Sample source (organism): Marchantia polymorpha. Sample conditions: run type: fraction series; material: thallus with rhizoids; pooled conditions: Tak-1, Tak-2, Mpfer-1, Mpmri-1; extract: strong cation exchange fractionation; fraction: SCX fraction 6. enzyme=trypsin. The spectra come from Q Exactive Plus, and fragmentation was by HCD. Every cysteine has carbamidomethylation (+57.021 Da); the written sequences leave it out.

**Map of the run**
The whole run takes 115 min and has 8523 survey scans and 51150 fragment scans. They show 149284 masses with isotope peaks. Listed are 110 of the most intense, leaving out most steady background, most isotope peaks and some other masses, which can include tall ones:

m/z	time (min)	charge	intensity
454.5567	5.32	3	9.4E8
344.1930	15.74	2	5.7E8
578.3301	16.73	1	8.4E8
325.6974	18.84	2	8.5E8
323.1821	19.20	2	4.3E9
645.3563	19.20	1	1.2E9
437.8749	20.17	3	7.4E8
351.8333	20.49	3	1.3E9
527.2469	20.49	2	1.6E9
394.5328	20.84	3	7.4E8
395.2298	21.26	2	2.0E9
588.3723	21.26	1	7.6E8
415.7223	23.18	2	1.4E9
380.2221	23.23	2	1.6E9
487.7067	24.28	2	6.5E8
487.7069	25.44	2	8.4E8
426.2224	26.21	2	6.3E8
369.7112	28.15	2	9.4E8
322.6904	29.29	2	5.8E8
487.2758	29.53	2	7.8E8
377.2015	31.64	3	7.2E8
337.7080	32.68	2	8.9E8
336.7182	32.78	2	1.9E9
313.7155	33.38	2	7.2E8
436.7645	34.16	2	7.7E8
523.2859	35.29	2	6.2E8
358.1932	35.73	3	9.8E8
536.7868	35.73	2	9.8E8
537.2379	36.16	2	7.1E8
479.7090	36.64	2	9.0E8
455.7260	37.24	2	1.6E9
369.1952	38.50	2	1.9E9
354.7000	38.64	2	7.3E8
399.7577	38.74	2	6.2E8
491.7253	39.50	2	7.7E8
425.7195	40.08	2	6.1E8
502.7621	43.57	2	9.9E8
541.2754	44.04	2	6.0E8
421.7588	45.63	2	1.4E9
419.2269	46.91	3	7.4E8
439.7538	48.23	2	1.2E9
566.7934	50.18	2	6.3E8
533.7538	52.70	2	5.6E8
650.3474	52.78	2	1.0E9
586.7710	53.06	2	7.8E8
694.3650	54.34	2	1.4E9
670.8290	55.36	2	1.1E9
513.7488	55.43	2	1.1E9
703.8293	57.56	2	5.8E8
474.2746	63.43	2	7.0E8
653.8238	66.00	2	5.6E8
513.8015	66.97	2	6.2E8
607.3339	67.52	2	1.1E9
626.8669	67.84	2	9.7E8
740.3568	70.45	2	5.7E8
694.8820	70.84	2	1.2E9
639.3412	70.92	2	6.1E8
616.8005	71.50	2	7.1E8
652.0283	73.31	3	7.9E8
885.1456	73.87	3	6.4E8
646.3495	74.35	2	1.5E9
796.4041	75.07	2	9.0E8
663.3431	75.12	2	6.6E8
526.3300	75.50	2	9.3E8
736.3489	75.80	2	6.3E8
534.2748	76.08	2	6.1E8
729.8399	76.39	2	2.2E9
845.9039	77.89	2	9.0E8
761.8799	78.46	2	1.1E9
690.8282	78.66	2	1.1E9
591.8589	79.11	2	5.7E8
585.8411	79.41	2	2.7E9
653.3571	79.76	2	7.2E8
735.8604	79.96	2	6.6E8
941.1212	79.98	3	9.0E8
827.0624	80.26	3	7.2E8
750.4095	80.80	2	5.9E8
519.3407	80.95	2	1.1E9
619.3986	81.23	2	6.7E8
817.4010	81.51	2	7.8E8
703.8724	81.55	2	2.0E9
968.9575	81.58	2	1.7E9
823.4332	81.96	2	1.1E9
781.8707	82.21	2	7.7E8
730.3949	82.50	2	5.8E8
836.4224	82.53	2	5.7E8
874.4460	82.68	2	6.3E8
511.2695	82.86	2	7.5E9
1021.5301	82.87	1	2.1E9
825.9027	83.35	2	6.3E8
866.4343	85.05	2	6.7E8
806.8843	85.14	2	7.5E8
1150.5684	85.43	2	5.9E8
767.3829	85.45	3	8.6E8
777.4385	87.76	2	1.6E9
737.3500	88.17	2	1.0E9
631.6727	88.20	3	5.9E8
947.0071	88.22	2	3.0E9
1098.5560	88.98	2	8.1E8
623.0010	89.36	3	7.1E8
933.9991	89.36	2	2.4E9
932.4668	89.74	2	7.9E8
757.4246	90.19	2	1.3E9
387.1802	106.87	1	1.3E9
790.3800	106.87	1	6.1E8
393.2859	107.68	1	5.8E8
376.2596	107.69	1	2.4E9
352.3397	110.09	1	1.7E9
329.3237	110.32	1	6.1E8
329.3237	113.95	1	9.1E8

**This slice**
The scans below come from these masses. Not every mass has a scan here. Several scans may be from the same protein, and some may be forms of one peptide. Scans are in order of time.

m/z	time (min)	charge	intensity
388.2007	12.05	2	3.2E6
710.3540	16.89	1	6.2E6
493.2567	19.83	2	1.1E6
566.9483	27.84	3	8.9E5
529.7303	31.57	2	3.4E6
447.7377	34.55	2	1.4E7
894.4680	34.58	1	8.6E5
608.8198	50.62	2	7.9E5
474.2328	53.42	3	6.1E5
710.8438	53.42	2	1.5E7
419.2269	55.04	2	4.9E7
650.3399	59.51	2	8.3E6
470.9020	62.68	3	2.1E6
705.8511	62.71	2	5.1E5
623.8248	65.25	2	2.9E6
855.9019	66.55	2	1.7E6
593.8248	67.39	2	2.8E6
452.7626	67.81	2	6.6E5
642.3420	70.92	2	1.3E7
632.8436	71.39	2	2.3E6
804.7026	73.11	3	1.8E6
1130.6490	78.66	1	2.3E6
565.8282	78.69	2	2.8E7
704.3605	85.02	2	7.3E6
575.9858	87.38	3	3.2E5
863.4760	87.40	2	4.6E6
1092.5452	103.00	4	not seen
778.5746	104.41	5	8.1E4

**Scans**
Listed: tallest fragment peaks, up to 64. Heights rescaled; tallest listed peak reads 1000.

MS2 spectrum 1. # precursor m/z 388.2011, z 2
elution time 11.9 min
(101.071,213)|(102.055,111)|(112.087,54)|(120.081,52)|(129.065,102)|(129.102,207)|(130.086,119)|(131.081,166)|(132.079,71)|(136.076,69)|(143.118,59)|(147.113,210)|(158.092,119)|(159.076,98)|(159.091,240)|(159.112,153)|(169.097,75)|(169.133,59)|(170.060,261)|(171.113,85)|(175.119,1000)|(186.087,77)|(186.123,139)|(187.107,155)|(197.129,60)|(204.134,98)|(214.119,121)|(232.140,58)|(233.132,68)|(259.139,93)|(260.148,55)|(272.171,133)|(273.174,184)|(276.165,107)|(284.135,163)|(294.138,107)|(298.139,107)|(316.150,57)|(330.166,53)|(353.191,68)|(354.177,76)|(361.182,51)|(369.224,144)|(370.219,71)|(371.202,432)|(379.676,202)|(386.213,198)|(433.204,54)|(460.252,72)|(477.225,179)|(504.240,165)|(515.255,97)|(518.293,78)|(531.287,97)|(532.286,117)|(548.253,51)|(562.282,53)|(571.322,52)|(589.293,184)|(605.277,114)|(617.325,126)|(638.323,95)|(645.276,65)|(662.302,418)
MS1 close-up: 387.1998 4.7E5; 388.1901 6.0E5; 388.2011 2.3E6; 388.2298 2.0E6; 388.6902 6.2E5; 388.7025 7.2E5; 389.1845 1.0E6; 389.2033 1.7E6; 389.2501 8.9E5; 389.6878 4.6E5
Peptide: SALAEER
Confidence: 45%
Identified fragments:
175.12  y1
131.08  a2
504.24  y4
617.33  y5
158.09  y1-NH3
102.06  imm(E)
159.08  b2
433.20  y3
112.09  imm(R-NH3)

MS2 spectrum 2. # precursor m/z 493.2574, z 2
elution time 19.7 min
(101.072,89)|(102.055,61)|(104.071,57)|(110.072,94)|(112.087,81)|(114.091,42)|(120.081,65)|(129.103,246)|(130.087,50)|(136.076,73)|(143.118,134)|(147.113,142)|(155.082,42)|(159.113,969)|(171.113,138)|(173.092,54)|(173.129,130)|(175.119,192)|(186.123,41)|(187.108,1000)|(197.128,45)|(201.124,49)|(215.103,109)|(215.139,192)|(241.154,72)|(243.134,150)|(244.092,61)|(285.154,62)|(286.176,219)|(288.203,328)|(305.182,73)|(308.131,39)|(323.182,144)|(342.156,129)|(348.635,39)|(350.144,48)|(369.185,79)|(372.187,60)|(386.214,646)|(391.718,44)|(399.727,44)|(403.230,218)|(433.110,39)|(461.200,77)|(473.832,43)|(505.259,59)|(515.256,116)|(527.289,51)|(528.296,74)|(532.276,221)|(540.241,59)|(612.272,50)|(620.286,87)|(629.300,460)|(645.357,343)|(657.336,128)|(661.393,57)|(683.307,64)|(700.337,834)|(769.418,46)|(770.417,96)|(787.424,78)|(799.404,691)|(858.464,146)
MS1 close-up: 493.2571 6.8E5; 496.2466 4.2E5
Peptide: SVVANEPGGR
Confidence: 99%
Identified fragments:
187.11  b2
159.11  a2
700.34  y7
799.40  y8
386.21  y4
629.30  y6
286.18  b3
175.12  y1
171.11  internal-VA
143.12  internal-VA-CO
342.16  y7-NH3++
515.26  y5
112.09  imm(R-NH3)
369.19  y4-NH3
683.31  y7-NH3
285.15  internal-VAN
244.09  internal-NE
102.06  imm(E)
612.27  y6-NH3
155.08  internal-PG

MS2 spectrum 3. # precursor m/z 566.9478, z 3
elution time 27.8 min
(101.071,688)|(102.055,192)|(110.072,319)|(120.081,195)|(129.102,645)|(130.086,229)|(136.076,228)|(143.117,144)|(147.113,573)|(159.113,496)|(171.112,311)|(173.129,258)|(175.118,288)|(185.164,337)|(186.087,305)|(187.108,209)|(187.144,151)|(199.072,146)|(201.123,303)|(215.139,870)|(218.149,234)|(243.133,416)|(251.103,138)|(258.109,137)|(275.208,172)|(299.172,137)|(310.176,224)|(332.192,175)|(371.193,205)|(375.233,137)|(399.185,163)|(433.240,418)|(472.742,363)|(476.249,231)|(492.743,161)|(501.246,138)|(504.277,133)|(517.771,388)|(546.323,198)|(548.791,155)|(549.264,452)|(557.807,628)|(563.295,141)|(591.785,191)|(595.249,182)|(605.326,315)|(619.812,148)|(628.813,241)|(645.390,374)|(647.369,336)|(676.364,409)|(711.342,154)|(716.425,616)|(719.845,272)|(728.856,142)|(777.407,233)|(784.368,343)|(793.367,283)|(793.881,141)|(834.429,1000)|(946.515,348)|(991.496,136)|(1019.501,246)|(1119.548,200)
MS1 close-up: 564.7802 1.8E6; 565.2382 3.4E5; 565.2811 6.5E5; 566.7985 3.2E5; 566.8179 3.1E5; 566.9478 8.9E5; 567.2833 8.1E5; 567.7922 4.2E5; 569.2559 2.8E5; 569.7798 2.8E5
Peptide: LEEAHQESQTLTNAK
Confidence: 99%
Identified fragments:
215.14  a2
101.07  imm(Q)
129.10  y1-H2O
147.11  y1
433.24  y4
243.13  b2
784.37  y14-H2O++
647.37  y6
110.07  imm(H)
201.12  y2-NH3
793.37  y14++
719.85  y13-H2O++
628.81  y11++
218.15  y2
130.09  y1-NH3
1119.55  y10
546.32  y5
102.06  imm(E)
332.19  y3
619.81  y11-H2O++
728.86  y13++
991.50  y9

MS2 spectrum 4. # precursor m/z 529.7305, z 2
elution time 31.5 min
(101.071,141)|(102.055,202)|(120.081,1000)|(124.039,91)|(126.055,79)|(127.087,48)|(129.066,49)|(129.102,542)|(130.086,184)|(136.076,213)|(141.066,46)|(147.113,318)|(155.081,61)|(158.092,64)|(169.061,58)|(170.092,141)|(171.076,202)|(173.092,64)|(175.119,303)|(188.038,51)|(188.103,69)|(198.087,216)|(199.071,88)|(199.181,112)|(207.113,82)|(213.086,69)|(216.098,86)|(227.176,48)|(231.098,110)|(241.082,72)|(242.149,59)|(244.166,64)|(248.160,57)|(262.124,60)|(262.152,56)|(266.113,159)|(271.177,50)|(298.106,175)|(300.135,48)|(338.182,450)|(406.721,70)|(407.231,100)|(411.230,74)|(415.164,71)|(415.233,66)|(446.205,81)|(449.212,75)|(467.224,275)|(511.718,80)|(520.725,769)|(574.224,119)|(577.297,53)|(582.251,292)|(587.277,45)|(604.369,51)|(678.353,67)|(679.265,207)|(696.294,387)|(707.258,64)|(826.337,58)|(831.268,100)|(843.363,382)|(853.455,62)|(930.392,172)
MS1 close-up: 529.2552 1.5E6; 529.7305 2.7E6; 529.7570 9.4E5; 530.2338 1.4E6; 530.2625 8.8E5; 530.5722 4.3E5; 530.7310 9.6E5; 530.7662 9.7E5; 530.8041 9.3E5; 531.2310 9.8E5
Peptide: QSFNDEYR
Confidence: 99%
Identified fragments:
120.08  imm(F)
520.73  precursor-H2O++
338.18  y2
696.29  y5
843.36  y6
175.12  y1
582.25  y4
467.22  y3
198.09  b2-H2O
136.08  imm(Y)
679.27  y5-NH3
102.06  imm(E)
930.39  y7
101.07  a1
574.22  b5-H2O
199.07  b2-NH3
216.10  b2
449.21  y3-H2O
188.10  a2
158.09  y1-NH3
826.34  y6-NH3

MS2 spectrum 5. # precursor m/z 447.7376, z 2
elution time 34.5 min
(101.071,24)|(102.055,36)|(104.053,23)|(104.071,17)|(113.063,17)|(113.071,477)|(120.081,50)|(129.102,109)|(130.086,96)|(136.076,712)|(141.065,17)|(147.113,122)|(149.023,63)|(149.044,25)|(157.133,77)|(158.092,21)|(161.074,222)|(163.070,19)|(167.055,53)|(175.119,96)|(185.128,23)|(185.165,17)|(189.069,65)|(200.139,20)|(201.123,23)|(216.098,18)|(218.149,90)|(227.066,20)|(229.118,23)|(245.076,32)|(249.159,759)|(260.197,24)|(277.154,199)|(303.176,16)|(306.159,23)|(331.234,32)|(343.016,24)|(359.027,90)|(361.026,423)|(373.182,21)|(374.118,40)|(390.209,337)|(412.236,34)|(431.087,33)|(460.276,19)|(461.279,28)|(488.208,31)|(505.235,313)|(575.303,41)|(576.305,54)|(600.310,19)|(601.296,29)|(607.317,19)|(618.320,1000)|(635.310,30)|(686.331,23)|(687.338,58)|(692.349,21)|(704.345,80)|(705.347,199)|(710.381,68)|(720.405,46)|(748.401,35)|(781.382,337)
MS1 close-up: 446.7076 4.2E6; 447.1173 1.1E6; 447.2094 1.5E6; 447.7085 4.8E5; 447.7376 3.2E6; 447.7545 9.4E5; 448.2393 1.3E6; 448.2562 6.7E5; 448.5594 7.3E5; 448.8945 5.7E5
Peptide: LYLDSQR
Confidence: 98%
Identified fragments:
618.32  y5
249.16  a2
136.08  imm(Y)
390.21  y3
781.38  y6
505.24  y4
277.15  b2
175.12  y1
488.21  y4-NH3
601.30  y5-NH3
101.07  imm(Q)
229.12  internal-LD
201.12  internal-LD-CO
158.09  y1-NH3
373.18  y3-NH3
600.31  y5-H2O
216.10  internal-SQ
303.18  y2

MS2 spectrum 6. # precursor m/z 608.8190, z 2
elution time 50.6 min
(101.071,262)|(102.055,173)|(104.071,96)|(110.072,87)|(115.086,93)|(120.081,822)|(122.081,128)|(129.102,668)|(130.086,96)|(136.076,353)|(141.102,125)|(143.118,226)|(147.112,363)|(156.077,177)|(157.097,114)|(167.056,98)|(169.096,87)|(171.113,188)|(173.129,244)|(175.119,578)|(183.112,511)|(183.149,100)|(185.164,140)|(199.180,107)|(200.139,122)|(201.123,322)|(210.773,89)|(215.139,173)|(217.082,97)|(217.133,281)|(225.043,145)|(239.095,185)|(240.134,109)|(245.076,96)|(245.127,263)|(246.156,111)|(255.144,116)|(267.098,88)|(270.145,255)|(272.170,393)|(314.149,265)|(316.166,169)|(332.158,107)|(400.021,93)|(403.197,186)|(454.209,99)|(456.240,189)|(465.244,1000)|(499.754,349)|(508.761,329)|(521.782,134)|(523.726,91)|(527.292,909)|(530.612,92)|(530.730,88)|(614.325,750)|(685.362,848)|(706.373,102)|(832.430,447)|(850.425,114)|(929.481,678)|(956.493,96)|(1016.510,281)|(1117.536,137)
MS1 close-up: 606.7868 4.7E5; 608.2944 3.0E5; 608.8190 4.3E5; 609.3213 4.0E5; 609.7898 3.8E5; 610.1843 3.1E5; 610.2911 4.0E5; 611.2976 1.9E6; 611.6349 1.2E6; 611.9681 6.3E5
Peptide: VTSPFASPSPAR
Confidence: 99%
Identified fragments:
465.24  y9++
527.29  y5
685.36  y7
120.08  imm(F)
614.33  y6
929.48  y9
175.12  y1
183.11  b2-H2O
832.43  y8
499.75  y10-H2O++
508.76  y10++
201.12  b2
1016.51  y10
217.13  internal-PF-CO
314.15  internal-SPF-H2O
245.13  internal-PF
270.15  b3-H2O
173.13  a2
456.24  y9-H2O++
403.20  internal-SPFA
316.17  internal-PFA
141.10  internal-PA-CO
246.16  y2
332.16  internal-SPF
169.10  internal-PA

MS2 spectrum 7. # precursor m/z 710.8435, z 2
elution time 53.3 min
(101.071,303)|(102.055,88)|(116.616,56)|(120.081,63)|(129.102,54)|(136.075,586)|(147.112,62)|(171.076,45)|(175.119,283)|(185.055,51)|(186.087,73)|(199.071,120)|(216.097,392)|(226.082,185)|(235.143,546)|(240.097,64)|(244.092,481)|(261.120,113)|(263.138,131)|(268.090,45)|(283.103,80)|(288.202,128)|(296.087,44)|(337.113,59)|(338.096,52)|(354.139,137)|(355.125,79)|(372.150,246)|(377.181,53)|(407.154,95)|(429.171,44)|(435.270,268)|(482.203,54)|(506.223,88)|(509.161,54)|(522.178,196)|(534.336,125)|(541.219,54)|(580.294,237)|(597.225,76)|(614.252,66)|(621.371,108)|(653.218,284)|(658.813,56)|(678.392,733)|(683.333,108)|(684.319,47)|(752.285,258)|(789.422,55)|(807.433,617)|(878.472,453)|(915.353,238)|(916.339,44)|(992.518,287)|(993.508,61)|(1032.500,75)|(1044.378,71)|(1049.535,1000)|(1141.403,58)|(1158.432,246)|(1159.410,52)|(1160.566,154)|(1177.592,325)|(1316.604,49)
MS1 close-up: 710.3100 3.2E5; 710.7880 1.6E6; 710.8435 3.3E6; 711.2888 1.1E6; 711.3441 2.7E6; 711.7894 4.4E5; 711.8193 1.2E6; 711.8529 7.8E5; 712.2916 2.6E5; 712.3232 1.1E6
Peptide: NEQGNAEGSVFLR
Confidence: 99%
Identified fragments:
1049.54  y10
678.39  y6
807.43  y7
244.09  b2
878.47  y8
216.10  a2
1177.59  y11
101.07  imm(Q)
992.52  y9
175.12  y1
435.27  y3
372.15  b3
580.29  y11-H2O++
226.08  b2-H2O
1160.57  y11-NH3
354.14  b3-H2O
288.20  y2
534.34  y4
621.37  y5
102.06  imm(E)
355.13  b3-NH3
597.23  b6-NH3
1032.50  y10-NH3
186.09  internal-QG
614.25  b6
120.08  imm(F)
789.42  y7-H2O
429.17  b4

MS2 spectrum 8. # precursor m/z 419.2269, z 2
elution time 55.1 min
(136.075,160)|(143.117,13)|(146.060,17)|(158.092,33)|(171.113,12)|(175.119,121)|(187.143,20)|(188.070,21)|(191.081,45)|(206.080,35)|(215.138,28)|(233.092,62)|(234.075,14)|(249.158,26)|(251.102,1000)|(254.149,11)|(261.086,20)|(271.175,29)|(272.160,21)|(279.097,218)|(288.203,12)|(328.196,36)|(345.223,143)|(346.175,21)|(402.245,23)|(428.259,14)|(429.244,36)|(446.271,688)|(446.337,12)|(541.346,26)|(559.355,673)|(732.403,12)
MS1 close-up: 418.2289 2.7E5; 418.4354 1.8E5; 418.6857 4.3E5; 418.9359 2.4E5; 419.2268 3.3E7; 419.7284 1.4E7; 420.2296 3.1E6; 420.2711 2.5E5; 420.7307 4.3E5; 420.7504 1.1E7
Peptide: DYITGIR
Confidence: 50%
Next best: DYITGLR (50%)
These differ only by I and L, which have the same mass.
Identified fragments (top candidate):
251.10  a2
446.27  y4
559.36  y5
279.10  b2
136.08  imm(Y)
345.22  y3
175.12  y1
328.20  y3-NH3
429.24  y4-NH3
158.09  y1-NH3
271.18  y2-NH3
215.14  internal-IT
541.35  y5-H2O
272.16  internal-ITG
261.09  b2-H2O
187.14  internal-IT-CO
428.26  y4-H2O
143.12  internal-GI-CO
171.11  internal-GI
288.20  y2
254.15  internal-ITG-H2O

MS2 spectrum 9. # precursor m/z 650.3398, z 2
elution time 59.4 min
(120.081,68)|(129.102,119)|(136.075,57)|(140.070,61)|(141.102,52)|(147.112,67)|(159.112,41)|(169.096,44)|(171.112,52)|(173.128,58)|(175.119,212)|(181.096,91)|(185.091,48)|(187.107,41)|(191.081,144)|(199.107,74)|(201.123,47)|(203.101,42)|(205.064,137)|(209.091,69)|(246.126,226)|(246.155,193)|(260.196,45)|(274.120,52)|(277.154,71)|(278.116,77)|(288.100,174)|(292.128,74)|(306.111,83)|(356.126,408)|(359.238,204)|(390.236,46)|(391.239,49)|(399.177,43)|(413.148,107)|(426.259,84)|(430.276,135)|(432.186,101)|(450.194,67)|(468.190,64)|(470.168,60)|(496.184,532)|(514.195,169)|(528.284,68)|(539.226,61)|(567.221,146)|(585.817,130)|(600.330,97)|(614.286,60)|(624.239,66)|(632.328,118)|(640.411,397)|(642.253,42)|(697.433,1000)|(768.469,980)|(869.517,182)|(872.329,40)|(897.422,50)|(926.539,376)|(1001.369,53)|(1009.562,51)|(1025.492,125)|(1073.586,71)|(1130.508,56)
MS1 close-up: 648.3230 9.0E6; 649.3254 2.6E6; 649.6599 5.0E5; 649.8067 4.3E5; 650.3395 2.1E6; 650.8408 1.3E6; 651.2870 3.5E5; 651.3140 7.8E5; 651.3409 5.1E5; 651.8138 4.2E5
Peptide: EPM(+15.99)GTAGPLALAR
Confidence: 99%
Identified fragments:
697.43  y7
768.47  y8
356.13  b3-H2O
640.41  y6
926.54  y10
175.12  y1
359.24  y3
246.16  y2
869.52  y9
288.10  internal-M(+15.99)GT-H2O
514.20  b5-H2O
205.06  internal-M(+15.99)G
430.28  y4
585.82  y12++
413.15  b4-H2O
426.26  y9-H2O++
306.11  internal-M(+15.99)GT
199.11  a2
209.09  b2-H2O
528.28  y11-H2O++
642.25  b7-H2O

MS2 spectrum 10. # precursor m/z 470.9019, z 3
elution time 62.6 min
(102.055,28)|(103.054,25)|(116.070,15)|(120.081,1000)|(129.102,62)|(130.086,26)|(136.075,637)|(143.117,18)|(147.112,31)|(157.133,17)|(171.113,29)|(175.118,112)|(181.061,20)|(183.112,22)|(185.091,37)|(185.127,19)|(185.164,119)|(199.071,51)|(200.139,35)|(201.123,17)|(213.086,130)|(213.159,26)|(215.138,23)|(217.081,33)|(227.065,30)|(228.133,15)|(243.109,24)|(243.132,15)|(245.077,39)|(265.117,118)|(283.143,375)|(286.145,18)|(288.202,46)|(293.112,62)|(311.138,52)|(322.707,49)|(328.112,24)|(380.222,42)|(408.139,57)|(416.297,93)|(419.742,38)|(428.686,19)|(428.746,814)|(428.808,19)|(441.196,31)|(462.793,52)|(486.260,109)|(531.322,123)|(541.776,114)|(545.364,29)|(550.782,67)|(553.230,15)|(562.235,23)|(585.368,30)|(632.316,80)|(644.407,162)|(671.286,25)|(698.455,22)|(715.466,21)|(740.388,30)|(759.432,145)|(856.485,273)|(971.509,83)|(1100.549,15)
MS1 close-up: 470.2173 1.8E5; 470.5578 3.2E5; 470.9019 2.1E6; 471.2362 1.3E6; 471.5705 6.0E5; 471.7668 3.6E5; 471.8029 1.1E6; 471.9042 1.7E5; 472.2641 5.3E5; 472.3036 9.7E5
Peptide: FYEDPDLDKIR
Confidence: 99%
Identified fragments:
120.08  imm(F)
428.75  y7++
136.08  imm(Y)
283.14  a2
856.49  y7
644.41  y5
759.43  y6
213.09  internal-DP
531.32  y4
265.12  internal-YE-CO
541.78  y9-H2O++
175.12  y1
486.26  y8++
416.30  y3
971.51  y8
632.32  y10++
550.78  y9++
293.11  internal-YE
408.14  internal-YED
311.14  b2
322.71  y5++
288.20  y2
380.22  y6++
245.08  internal-ED
419.74  y7-H2O++
185.09  internal-DP-CO
200.14  y3-NH3++
217.08  internal-ED-CO
441.20  internal-DPDL
227.07  internal-ED-H2O
102.06  imm(E)
328.11  internal-DPD
1100.55  y9

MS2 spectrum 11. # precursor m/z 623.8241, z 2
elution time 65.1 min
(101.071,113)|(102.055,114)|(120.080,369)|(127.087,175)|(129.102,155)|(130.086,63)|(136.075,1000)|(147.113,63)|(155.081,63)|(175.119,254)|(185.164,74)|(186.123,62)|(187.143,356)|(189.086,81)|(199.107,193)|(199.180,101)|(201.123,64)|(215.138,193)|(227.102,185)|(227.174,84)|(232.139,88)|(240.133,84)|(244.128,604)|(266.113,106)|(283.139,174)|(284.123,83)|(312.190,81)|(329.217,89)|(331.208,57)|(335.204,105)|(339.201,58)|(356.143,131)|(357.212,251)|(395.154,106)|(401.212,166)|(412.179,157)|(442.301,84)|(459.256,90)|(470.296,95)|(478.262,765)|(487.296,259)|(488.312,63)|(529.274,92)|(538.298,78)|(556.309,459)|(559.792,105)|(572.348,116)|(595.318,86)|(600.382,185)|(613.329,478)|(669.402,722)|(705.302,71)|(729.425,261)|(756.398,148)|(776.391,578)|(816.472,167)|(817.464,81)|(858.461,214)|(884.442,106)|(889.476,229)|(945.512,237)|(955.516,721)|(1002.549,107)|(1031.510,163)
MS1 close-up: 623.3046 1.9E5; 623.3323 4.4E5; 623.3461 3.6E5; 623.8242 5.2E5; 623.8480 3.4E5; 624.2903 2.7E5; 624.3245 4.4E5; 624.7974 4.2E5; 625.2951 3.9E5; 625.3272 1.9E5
Peptide: GAYPEELGVVGR
Confidence: 99%
Identified fragments:
136.08  imm(Y)
478.26  y9++
955.52  y9
729.43  y7
487.30  y5
175.12  y1
858.46  y8
600.38  y6
356.14  internal-PEE
102.06  imm(E)
101.07  a2
559.79  y10++
232.14  y2
595.32  y11++
331.21  y3

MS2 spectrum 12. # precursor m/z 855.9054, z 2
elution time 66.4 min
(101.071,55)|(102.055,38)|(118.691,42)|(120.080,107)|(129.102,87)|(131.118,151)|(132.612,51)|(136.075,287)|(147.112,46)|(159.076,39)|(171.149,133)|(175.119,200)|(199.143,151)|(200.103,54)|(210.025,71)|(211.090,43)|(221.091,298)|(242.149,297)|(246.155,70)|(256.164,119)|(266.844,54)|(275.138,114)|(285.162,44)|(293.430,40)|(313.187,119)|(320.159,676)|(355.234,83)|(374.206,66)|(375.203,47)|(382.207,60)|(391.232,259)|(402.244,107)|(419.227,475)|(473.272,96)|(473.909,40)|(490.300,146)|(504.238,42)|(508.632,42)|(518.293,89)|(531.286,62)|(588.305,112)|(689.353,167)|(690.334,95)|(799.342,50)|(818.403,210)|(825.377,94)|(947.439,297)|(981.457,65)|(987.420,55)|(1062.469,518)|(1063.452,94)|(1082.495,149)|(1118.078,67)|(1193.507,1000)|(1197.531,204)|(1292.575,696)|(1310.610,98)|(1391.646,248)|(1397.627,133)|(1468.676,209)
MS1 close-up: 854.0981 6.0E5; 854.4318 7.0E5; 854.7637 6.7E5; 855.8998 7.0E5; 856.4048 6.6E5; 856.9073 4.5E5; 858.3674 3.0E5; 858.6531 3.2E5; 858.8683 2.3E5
Peptide: YGVVVMDEETGEVQR
Confidence: 99%
Identified fragments:
1193.51  y10
1292.58  y11
320.16  b3
1062.47  y9
419.23  b4
221.09  b2
947.44  y8
136.08  imm(Y)
391.23  a4
1391.65  y12
818.40  y7
175.12  y1
689.35  y6
199.14  internal-VV
490.30  a5
171.15  internal-VV-CO
256.16  internal-GVV
588.31  y5
402.24  y3
518.29  b5
355.23  internal-GVVV
531.29  y4
101.07  imm(Q)
159.08  internal-TG
102.06  imm(E)

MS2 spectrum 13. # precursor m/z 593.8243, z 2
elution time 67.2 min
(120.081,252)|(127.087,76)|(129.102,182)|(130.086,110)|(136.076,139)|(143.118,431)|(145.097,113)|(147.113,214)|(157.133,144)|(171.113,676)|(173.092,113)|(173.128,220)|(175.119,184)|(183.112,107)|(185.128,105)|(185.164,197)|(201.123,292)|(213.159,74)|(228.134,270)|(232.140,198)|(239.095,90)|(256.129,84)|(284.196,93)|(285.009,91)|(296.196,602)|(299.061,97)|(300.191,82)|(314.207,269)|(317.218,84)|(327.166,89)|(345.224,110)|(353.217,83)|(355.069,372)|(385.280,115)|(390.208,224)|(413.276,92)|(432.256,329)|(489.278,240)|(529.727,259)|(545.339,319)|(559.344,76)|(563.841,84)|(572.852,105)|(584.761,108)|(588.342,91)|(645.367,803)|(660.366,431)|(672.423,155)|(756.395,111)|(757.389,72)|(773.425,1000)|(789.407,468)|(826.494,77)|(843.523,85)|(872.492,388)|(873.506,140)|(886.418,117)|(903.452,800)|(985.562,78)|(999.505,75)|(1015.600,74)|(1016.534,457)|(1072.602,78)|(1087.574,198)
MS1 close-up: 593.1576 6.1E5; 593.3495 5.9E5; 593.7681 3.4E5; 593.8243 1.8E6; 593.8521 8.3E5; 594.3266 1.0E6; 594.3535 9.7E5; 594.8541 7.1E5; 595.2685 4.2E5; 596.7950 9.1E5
Peptide: VALNEDLSIGR
Confidence: 99%
Identified fragments:
903.45  y8
171.11  b2
296.20  internal-LSI-H2O
789.41  y7
1016.53  y9
143.12  a2
660.37  y6
432.26  y4
545.34  y5
314.21  internal-LSI
232.14  y2
1087.57  y10
175.12  y1
886.42  y8-NH3
345.22  y3
284.20  b3
999.51  y9-NH3

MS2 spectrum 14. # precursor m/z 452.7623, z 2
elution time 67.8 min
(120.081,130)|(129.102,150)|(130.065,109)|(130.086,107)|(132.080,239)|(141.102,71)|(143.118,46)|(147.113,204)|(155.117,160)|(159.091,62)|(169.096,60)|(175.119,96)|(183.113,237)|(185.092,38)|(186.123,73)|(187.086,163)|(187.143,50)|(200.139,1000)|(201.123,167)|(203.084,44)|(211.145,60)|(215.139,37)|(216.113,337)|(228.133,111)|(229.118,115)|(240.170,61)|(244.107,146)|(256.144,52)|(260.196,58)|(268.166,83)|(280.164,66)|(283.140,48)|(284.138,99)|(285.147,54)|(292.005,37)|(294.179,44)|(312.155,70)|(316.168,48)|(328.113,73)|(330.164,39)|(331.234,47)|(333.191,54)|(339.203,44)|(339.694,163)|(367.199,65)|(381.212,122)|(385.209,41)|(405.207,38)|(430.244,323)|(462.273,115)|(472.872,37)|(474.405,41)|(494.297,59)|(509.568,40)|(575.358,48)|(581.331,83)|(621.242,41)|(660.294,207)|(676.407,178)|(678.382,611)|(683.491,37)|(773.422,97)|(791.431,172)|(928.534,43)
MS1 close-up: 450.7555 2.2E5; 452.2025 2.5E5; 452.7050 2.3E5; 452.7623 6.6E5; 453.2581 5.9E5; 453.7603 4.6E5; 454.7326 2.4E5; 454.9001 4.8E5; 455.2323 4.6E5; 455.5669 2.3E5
Peptide: LDTLMALK
Confidence: 99%
Identified fragments:
147.11  y1
676.41  y6
791.43  y7
201.12  a2
129.10  y1-H2O
229.12  b2
462.27  y4
130.09  y1-NH3
773.42  y7-H2O
312.16  b3-H2O
260.20  y2
575.36  y5
331.23  y3
330.16  b3

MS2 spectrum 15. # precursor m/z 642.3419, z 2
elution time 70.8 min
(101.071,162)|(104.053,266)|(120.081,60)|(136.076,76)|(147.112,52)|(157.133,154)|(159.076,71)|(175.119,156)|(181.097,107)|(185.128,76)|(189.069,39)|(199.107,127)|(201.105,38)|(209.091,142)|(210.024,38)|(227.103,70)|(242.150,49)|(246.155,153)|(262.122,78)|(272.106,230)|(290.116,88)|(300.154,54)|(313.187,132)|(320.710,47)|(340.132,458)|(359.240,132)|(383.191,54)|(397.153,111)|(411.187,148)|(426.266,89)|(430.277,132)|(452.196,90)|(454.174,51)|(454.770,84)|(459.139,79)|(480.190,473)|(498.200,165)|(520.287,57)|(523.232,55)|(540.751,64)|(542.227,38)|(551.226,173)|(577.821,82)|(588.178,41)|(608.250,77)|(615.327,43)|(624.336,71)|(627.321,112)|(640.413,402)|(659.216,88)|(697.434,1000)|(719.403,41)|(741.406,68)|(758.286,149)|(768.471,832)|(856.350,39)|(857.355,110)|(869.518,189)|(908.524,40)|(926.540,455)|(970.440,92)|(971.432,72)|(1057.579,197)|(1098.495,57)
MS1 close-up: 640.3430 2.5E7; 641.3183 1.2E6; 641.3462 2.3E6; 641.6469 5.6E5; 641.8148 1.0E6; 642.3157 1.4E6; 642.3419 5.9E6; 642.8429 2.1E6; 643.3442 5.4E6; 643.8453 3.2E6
Relative to scan 9, the neutral mass is about 16.00 Da lighter. Shared peaks include scan 9's y2, y3, y4, y6, y7, y8, y9 and y10. Shifted by that mass, divided by the ion's charge: scan 9's y12++ to 577.82.
Peptide: EPMGTAGPLALAR
Confidence: 99%
Identified fragments:
697.43  y7
768.47  y8
340.13  b3-H2O
926.54  y10
640.41  y6
104.05  imm(M)
272.11  internal-MGT-H2O
1057.58  y11
869.52  y9
498.20  b5-H2O
175.12  y1
157.13  internal-LA-CO
246.16  y2
209.09  b2-H2O
359.24  y3
430.28  y4
199.11  a2
397.15  b4-H2O
290.12  internal-MGT
454.77  y10-H2O++
577.82  y12++
185.13  internal-LA
159.08  internal-GT
227.10  b2
520.29  y11-H2O++
320.71  y6++
908.52  y10-H2O
189.07  internal-MG

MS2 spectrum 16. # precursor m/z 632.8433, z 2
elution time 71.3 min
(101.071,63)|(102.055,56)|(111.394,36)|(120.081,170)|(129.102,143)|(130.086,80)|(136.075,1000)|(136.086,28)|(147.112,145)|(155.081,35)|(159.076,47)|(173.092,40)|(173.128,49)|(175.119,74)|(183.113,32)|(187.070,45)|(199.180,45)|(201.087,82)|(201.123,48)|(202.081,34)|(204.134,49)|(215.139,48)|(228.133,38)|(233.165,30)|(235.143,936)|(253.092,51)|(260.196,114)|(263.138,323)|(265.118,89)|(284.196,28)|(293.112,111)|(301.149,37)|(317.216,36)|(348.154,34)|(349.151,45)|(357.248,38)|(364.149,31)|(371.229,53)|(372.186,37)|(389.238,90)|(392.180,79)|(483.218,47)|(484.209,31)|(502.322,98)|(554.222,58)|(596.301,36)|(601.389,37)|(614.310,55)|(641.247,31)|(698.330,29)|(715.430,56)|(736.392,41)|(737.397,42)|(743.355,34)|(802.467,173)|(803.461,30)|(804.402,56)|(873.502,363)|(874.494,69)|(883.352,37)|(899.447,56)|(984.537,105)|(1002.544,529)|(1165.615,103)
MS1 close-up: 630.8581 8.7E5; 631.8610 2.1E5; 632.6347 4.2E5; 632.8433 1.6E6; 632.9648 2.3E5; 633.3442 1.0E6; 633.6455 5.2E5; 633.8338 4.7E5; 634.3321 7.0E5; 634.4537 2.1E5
Peptide: VYEASNVLELK
Confidence: 99%
Identified fragments:
136.08  imm(Y)
235.14  a2
1002.54  y9
873.50  y8
263.14  b2
802.47  y7
147.11  y1
129.10  y1-H2O
260.20  y2
293.11  internal-YE
984.54  y9-H2O
1165.62  y10
502.32  y4
389.24  y3
265.12  internal-YE-CO
201.09  internal-EA
130.09  y1-NH3
392.18  b3
715.43  y6
102.06  imm(E)
371.23  y3-H2O
159.08  internal-AS
173.09  internal-EA-CO
301.15  internal-SNV
601.39  y5
372.19  internal-ASNV
202.08  internal-SN
364.15  internal-YEA

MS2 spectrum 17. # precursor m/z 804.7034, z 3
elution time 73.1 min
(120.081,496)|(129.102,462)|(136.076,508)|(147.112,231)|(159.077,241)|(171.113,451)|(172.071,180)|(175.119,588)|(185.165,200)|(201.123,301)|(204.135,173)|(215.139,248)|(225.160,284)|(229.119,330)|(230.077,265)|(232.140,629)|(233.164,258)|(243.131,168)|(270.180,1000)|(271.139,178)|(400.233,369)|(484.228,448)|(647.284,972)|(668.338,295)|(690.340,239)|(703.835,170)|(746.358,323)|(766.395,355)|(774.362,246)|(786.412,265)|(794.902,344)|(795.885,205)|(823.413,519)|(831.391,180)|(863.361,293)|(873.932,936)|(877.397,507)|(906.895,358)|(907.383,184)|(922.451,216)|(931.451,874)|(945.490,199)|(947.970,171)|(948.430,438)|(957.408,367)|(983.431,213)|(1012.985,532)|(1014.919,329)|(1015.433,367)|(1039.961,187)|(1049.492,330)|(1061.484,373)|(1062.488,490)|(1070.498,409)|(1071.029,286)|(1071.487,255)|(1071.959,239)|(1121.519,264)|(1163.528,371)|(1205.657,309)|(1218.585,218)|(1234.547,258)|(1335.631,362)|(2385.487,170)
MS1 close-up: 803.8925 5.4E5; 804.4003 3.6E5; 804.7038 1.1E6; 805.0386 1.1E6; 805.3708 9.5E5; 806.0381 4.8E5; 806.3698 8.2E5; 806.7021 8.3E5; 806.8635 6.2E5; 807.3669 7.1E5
Peptide: GTNDYDTGGPVTIDKFESDAGPR
Confidence: 99%
Identified fragments:
873.93  y17++
931.45  y18++
175.12  y1
1012.99  y19++
823.41  y16++
136.08  imm(Y)
120.08  imm(F)
1070.50  y20++
1061.48  y20-H2O++
400.23  y4
766.40  y14++
794.90  y15++
668.34  y12++
1121.52  y10
159.08  b2
922.45  y18-H2O++

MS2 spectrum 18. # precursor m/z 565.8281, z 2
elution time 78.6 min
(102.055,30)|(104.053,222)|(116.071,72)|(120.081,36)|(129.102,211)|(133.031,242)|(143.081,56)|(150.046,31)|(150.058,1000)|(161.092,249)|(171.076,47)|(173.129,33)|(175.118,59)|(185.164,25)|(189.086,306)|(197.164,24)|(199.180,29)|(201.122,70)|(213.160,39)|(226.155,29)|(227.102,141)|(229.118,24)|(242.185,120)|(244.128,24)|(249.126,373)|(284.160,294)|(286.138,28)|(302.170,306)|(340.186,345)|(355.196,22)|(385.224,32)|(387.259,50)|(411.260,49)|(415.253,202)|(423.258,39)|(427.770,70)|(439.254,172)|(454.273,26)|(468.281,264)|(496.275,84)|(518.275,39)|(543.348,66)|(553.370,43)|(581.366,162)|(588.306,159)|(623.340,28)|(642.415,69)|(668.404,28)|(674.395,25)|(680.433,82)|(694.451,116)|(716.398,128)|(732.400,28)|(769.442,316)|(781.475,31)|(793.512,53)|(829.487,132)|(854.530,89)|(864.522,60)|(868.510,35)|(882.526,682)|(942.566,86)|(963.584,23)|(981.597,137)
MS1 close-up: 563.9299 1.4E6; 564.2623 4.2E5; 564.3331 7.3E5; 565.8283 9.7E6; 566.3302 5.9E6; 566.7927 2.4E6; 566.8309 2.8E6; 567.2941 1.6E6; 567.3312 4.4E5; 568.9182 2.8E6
Peptide: TSILKPEIVM
Confidence: 99%
Identified fragments:
150.06  y1
882.53  b8
249.13  y2
340.19  internal-PEI
769.44  b7
189.09  b2
302.17  b3
284.16  b3-H2O
468.28  internal-LKPE
161.09  a2
104.05  imm(M)
415.25  b4
439.25  internal-PEIV
588.31  y5
227.10  internal-PE
981.60  b9
829.49  y7
716.40  y6
242.19  internal-LK
854.53  a8
942.57  y8
201.12  internal-SI
543.35  b5
864.52  b8-H2O
387.26  a4
171.08  b2-H2O
213.16  internal-IV
173.13  internal-SI-CO
385.22  b7++
102.06  imm(E)
226.16  internal-KP
185.16  internal-IV-CO
963.58  b9-H2O
355.20  internal-KPE

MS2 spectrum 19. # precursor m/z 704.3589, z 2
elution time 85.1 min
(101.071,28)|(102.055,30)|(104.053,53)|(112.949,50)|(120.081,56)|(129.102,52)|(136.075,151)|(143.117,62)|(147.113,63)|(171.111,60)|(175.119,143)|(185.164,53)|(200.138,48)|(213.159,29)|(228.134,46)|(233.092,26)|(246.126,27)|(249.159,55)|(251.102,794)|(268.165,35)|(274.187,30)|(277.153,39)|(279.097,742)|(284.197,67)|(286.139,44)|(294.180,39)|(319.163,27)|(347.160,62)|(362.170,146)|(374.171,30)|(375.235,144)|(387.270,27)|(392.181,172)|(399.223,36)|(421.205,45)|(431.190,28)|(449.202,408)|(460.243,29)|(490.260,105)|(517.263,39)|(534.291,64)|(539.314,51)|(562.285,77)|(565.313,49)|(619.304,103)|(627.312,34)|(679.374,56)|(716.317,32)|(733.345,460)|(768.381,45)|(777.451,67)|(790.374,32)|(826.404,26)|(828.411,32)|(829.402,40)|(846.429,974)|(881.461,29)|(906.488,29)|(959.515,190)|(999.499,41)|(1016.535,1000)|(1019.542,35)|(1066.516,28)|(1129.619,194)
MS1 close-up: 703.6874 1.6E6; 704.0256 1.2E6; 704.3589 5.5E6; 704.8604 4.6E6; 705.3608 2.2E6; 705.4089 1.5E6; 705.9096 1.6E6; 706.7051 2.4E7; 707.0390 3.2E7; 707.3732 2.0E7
Peptide: DYLGILNEDSLR
Confidence: 99%
Identified fragments:
1016.54  y9
846.43  y7
251.10  a2
279.10  b2
733.35  y6
449.20  b4
1129.62  y10
959.52  y8
392.18  b3
136.08  imm(Y)
375.24  y3
175.12  y1
490.26  y4
619.30  y5
562.29  b5
284.20  internal-LGI
534.29  a5
143.12  internal-LG-CO
171.11  internal-LG
249.16  internal-YL-CO
565.31  y10++
200.14  internal-LN-CO
228.13  internal-LN
421.21  a4
829.40  y7-NH3
277.15  internal-YL
716.32  y6-NH3
828.41  y7-H2O
102.06  imm(E)
374.17  b3-H2O
431.19  b4-H2O

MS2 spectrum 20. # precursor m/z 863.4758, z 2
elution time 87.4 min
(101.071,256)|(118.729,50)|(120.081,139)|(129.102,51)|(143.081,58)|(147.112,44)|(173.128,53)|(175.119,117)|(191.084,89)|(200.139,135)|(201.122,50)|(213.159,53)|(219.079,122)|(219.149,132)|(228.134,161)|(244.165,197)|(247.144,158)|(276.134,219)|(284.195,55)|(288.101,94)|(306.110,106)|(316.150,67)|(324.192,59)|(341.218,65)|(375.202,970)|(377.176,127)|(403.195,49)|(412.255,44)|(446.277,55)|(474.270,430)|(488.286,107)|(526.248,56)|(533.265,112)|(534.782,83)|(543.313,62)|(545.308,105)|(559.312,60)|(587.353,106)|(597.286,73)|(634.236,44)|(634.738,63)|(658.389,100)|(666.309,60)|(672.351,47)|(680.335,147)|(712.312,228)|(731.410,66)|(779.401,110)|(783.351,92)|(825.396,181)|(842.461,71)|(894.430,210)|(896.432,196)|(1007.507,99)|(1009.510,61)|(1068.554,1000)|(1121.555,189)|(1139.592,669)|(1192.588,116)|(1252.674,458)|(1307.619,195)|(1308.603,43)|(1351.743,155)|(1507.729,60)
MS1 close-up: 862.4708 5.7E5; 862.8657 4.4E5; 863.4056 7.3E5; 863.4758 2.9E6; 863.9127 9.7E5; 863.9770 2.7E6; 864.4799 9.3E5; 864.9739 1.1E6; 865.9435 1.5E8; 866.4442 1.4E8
Peptide: VFQVIAPEGLEADIPK
Confidence: 99%
Identified fragments:
1068.55  y10
375.20  b3
1139.59  y11
1252.67  y12
474.27  b4
101.07  imm(Q)
276.13  internal-FQ
244.17  y2
228.13  internal-QV
247.14  b2
1351.74  y13
120.08  imm(F)
200.14  internal-QV-CO
219.15  a2
488.29  internal-FQVI
587.35  b5
658.39  b6
534.78  y10++
597.29  internal-PEGLEA
842.46  y8
341.22  internal-QVI
543.31  y5
526.25  internal-PEGLE
446.28  a4
284.20  internal-VIA
213.16  internal-VI
129.10  y1-H2O
672.35  y6
147.11  y1
412.26  internal-QVIA
Likely also present: SMSLDANLDVFGVSDR [z=2] - y1 175.12, b2 219.08, b3 306.11, y3 377.18, y5 533.27, y6 680.34, y7 779.40, y8 894.43, y9 1007.51, y10 1121.56, y11 1192.59, y12 1307.62, y14 1507.73

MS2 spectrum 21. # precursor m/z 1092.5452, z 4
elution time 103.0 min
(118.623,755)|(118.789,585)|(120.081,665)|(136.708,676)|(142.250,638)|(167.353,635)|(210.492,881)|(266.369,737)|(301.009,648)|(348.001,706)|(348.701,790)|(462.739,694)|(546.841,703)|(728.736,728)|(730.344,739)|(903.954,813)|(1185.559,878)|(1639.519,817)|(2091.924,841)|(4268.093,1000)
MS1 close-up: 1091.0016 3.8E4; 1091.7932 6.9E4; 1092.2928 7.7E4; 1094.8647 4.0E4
Peptide: not identified

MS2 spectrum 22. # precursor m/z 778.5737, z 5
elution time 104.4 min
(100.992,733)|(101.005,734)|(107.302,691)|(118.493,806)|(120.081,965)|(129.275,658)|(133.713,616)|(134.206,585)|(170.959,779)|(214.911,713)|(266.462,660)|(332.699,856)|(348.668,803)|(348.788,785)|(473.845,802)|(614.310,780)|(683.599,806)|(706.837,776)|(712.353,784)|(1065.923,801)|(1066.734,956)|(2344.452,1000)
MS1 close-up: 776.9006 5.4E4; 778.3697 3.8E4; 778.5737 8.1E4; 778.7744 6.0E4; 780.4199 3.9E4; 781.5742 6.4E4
Peptide: not identified

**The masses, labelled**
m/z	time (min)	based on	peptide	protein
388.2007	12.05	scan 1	SALAEER (only a guess)	UVR domain-containing protein (A0AAF6AVT6), if the peptide is right
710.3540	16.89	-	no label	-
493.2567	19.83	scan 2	SVVANEPGGR	MHD domain-containing protein (A0A176WE10)
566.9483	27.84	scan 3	LEEAHQESQTLTNAK	t-SNARE coiled-coil homology domain-containing protein (A0A176VLB9)
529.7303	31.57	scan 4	QSFNDEYR	t-SNARE coiled-coil homology domain-containing protein (A0A176VLB9)
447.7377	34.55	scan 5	LYLDSQR	mannose-1-phosphate guanylyltransferase (A0A176WHS8)
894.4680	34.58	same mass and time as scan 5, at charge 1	LYLDSQR	mannose-1-phosphate guanylyltransferase (A0A176WHS8)
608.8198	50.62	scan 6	VTSPFASPSPAR	BEACH domain-containing protein (A0A176VHP2)
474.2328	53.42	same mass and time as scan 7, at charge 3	NEQGNAEGSVFLR	Red chlorophyll catabolite reductase (A0A176WM19)
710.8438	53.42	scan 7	NEQGNAEGSVFLR	Red chlorophyll catabolite reductase (A0A176WM19)
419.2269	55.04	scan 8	DYITGIR (I or L uncertain)	mannose-1-phosphate guanylyltransferase (A0A176WHS8)
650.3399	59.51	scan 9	EPM(+15.99)GTAGPLALAR	mannose-1-phosphate guanylyltransferase (A0A176WHS8)
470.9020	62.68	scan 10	FYEDPDLDKIR	Red chlorophyll catabolite reductase (A0A176WM19)
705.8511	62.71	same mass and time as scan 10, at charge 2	FYEDPDLDKIR	Red chlorophyll catabolite reductase (A0A176WM19)
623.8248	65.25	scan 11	GAYPEELGVVGR	UVR domain-containing protein (A0AAF6AVT6)
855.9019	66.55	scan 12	YGVVVMDEETGEVQR	mannose-1-phosphate guanylyltransferase (A0A176WHS8)
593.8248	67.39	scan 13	VALNEDLSIGR	MHD domain-containing protein (A0A176WE10)
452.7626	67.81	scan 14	LDTLMALK	BEACH domain-containing protein (A0A176VHP2)
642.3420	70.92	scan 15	EPMGTAGPLALAR	mannose-1-phosphate guanylyltransferase (A0A176WHS8)
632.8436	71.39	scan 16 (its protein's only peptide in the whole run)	VYEASNVLELK	Anaphase-promoting complex subunit 4 WD40 domain-containing protein (A0A176VB66) (rests on one peptide)
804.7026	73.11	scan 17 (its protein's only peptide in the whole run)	GTNDYDTGGPVTIDKFESDAGPR	Uncharacterized protein (A0AAF6BH99) (rests on one peptide)
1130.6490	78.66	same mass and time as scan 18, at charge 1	TSILKPEIVM	mannose-1-phosphate guanylyltransferase (A0A176WHS8)
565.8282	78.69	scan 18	TSILKPEIVM	mannose-1-phosphate guanylyltransferase (A0A176WHS8)
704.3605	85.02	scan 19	DYLGILNEDSLR	MHD domain-containing protein (A0A176WE10)
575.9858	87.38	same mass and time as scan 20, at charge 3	VFQVIAPEGLEADIPK	UVR domain-containing protein (A0AAF6AVT6)
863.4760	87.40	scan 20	VFQVIAPEGLEADIPK	UVR domain-containing protein (A0AAF6AVT6)
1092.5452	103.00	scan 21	no label	-
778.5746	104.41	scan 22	no label	-

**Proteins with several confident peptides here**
- Scans 2, 13 and 19: 3 peptides of MHD domain-containing protein (AXG93_1962s1760, A0A176WE10). These scans cover residues 94-105, 172-181 and 227-237 of its 507 residues.
- Scans 3 and 4: 2 peptides of t-SNARE coiled-coil homology domain-containing protein (AXG93_1160s1150, A0A176VLB9). These scans cover residues 192-206 and 282-289 of its 435 residues.
- Scans 5, 8, 9, 12, 15 and 18: 5 peptides of mannose-1-phosphate guanylyltransferase (AXG93_4893s1040, A0A176WHS8). These scans cover residues 82-94, 145-159, 225-238 and 352-361 of its 361 residues.
- Scans 6 and 14: 2 peptides of BEACH domain-containing protein (AXG93_3932s1140, A0A176VHP2). These scans cover residues 11-22 and 2404-2411 of its 3665 residues.
- Scans 7 and 10: 2 peptides of Red chlorophyll catabolite reductase (AXG93_1200s1580, A0A176WM19). These scans cover residues 133-145 and 267-277 of its 400 residues.
- Scans 11 and 20: 2 peptides of UVR domain-containing protein (Mp_3g00210, A0AAF6AVT6). These scans cover residues 431-446 and 708-719 of its 779 residues. Scan 1 may belong here too.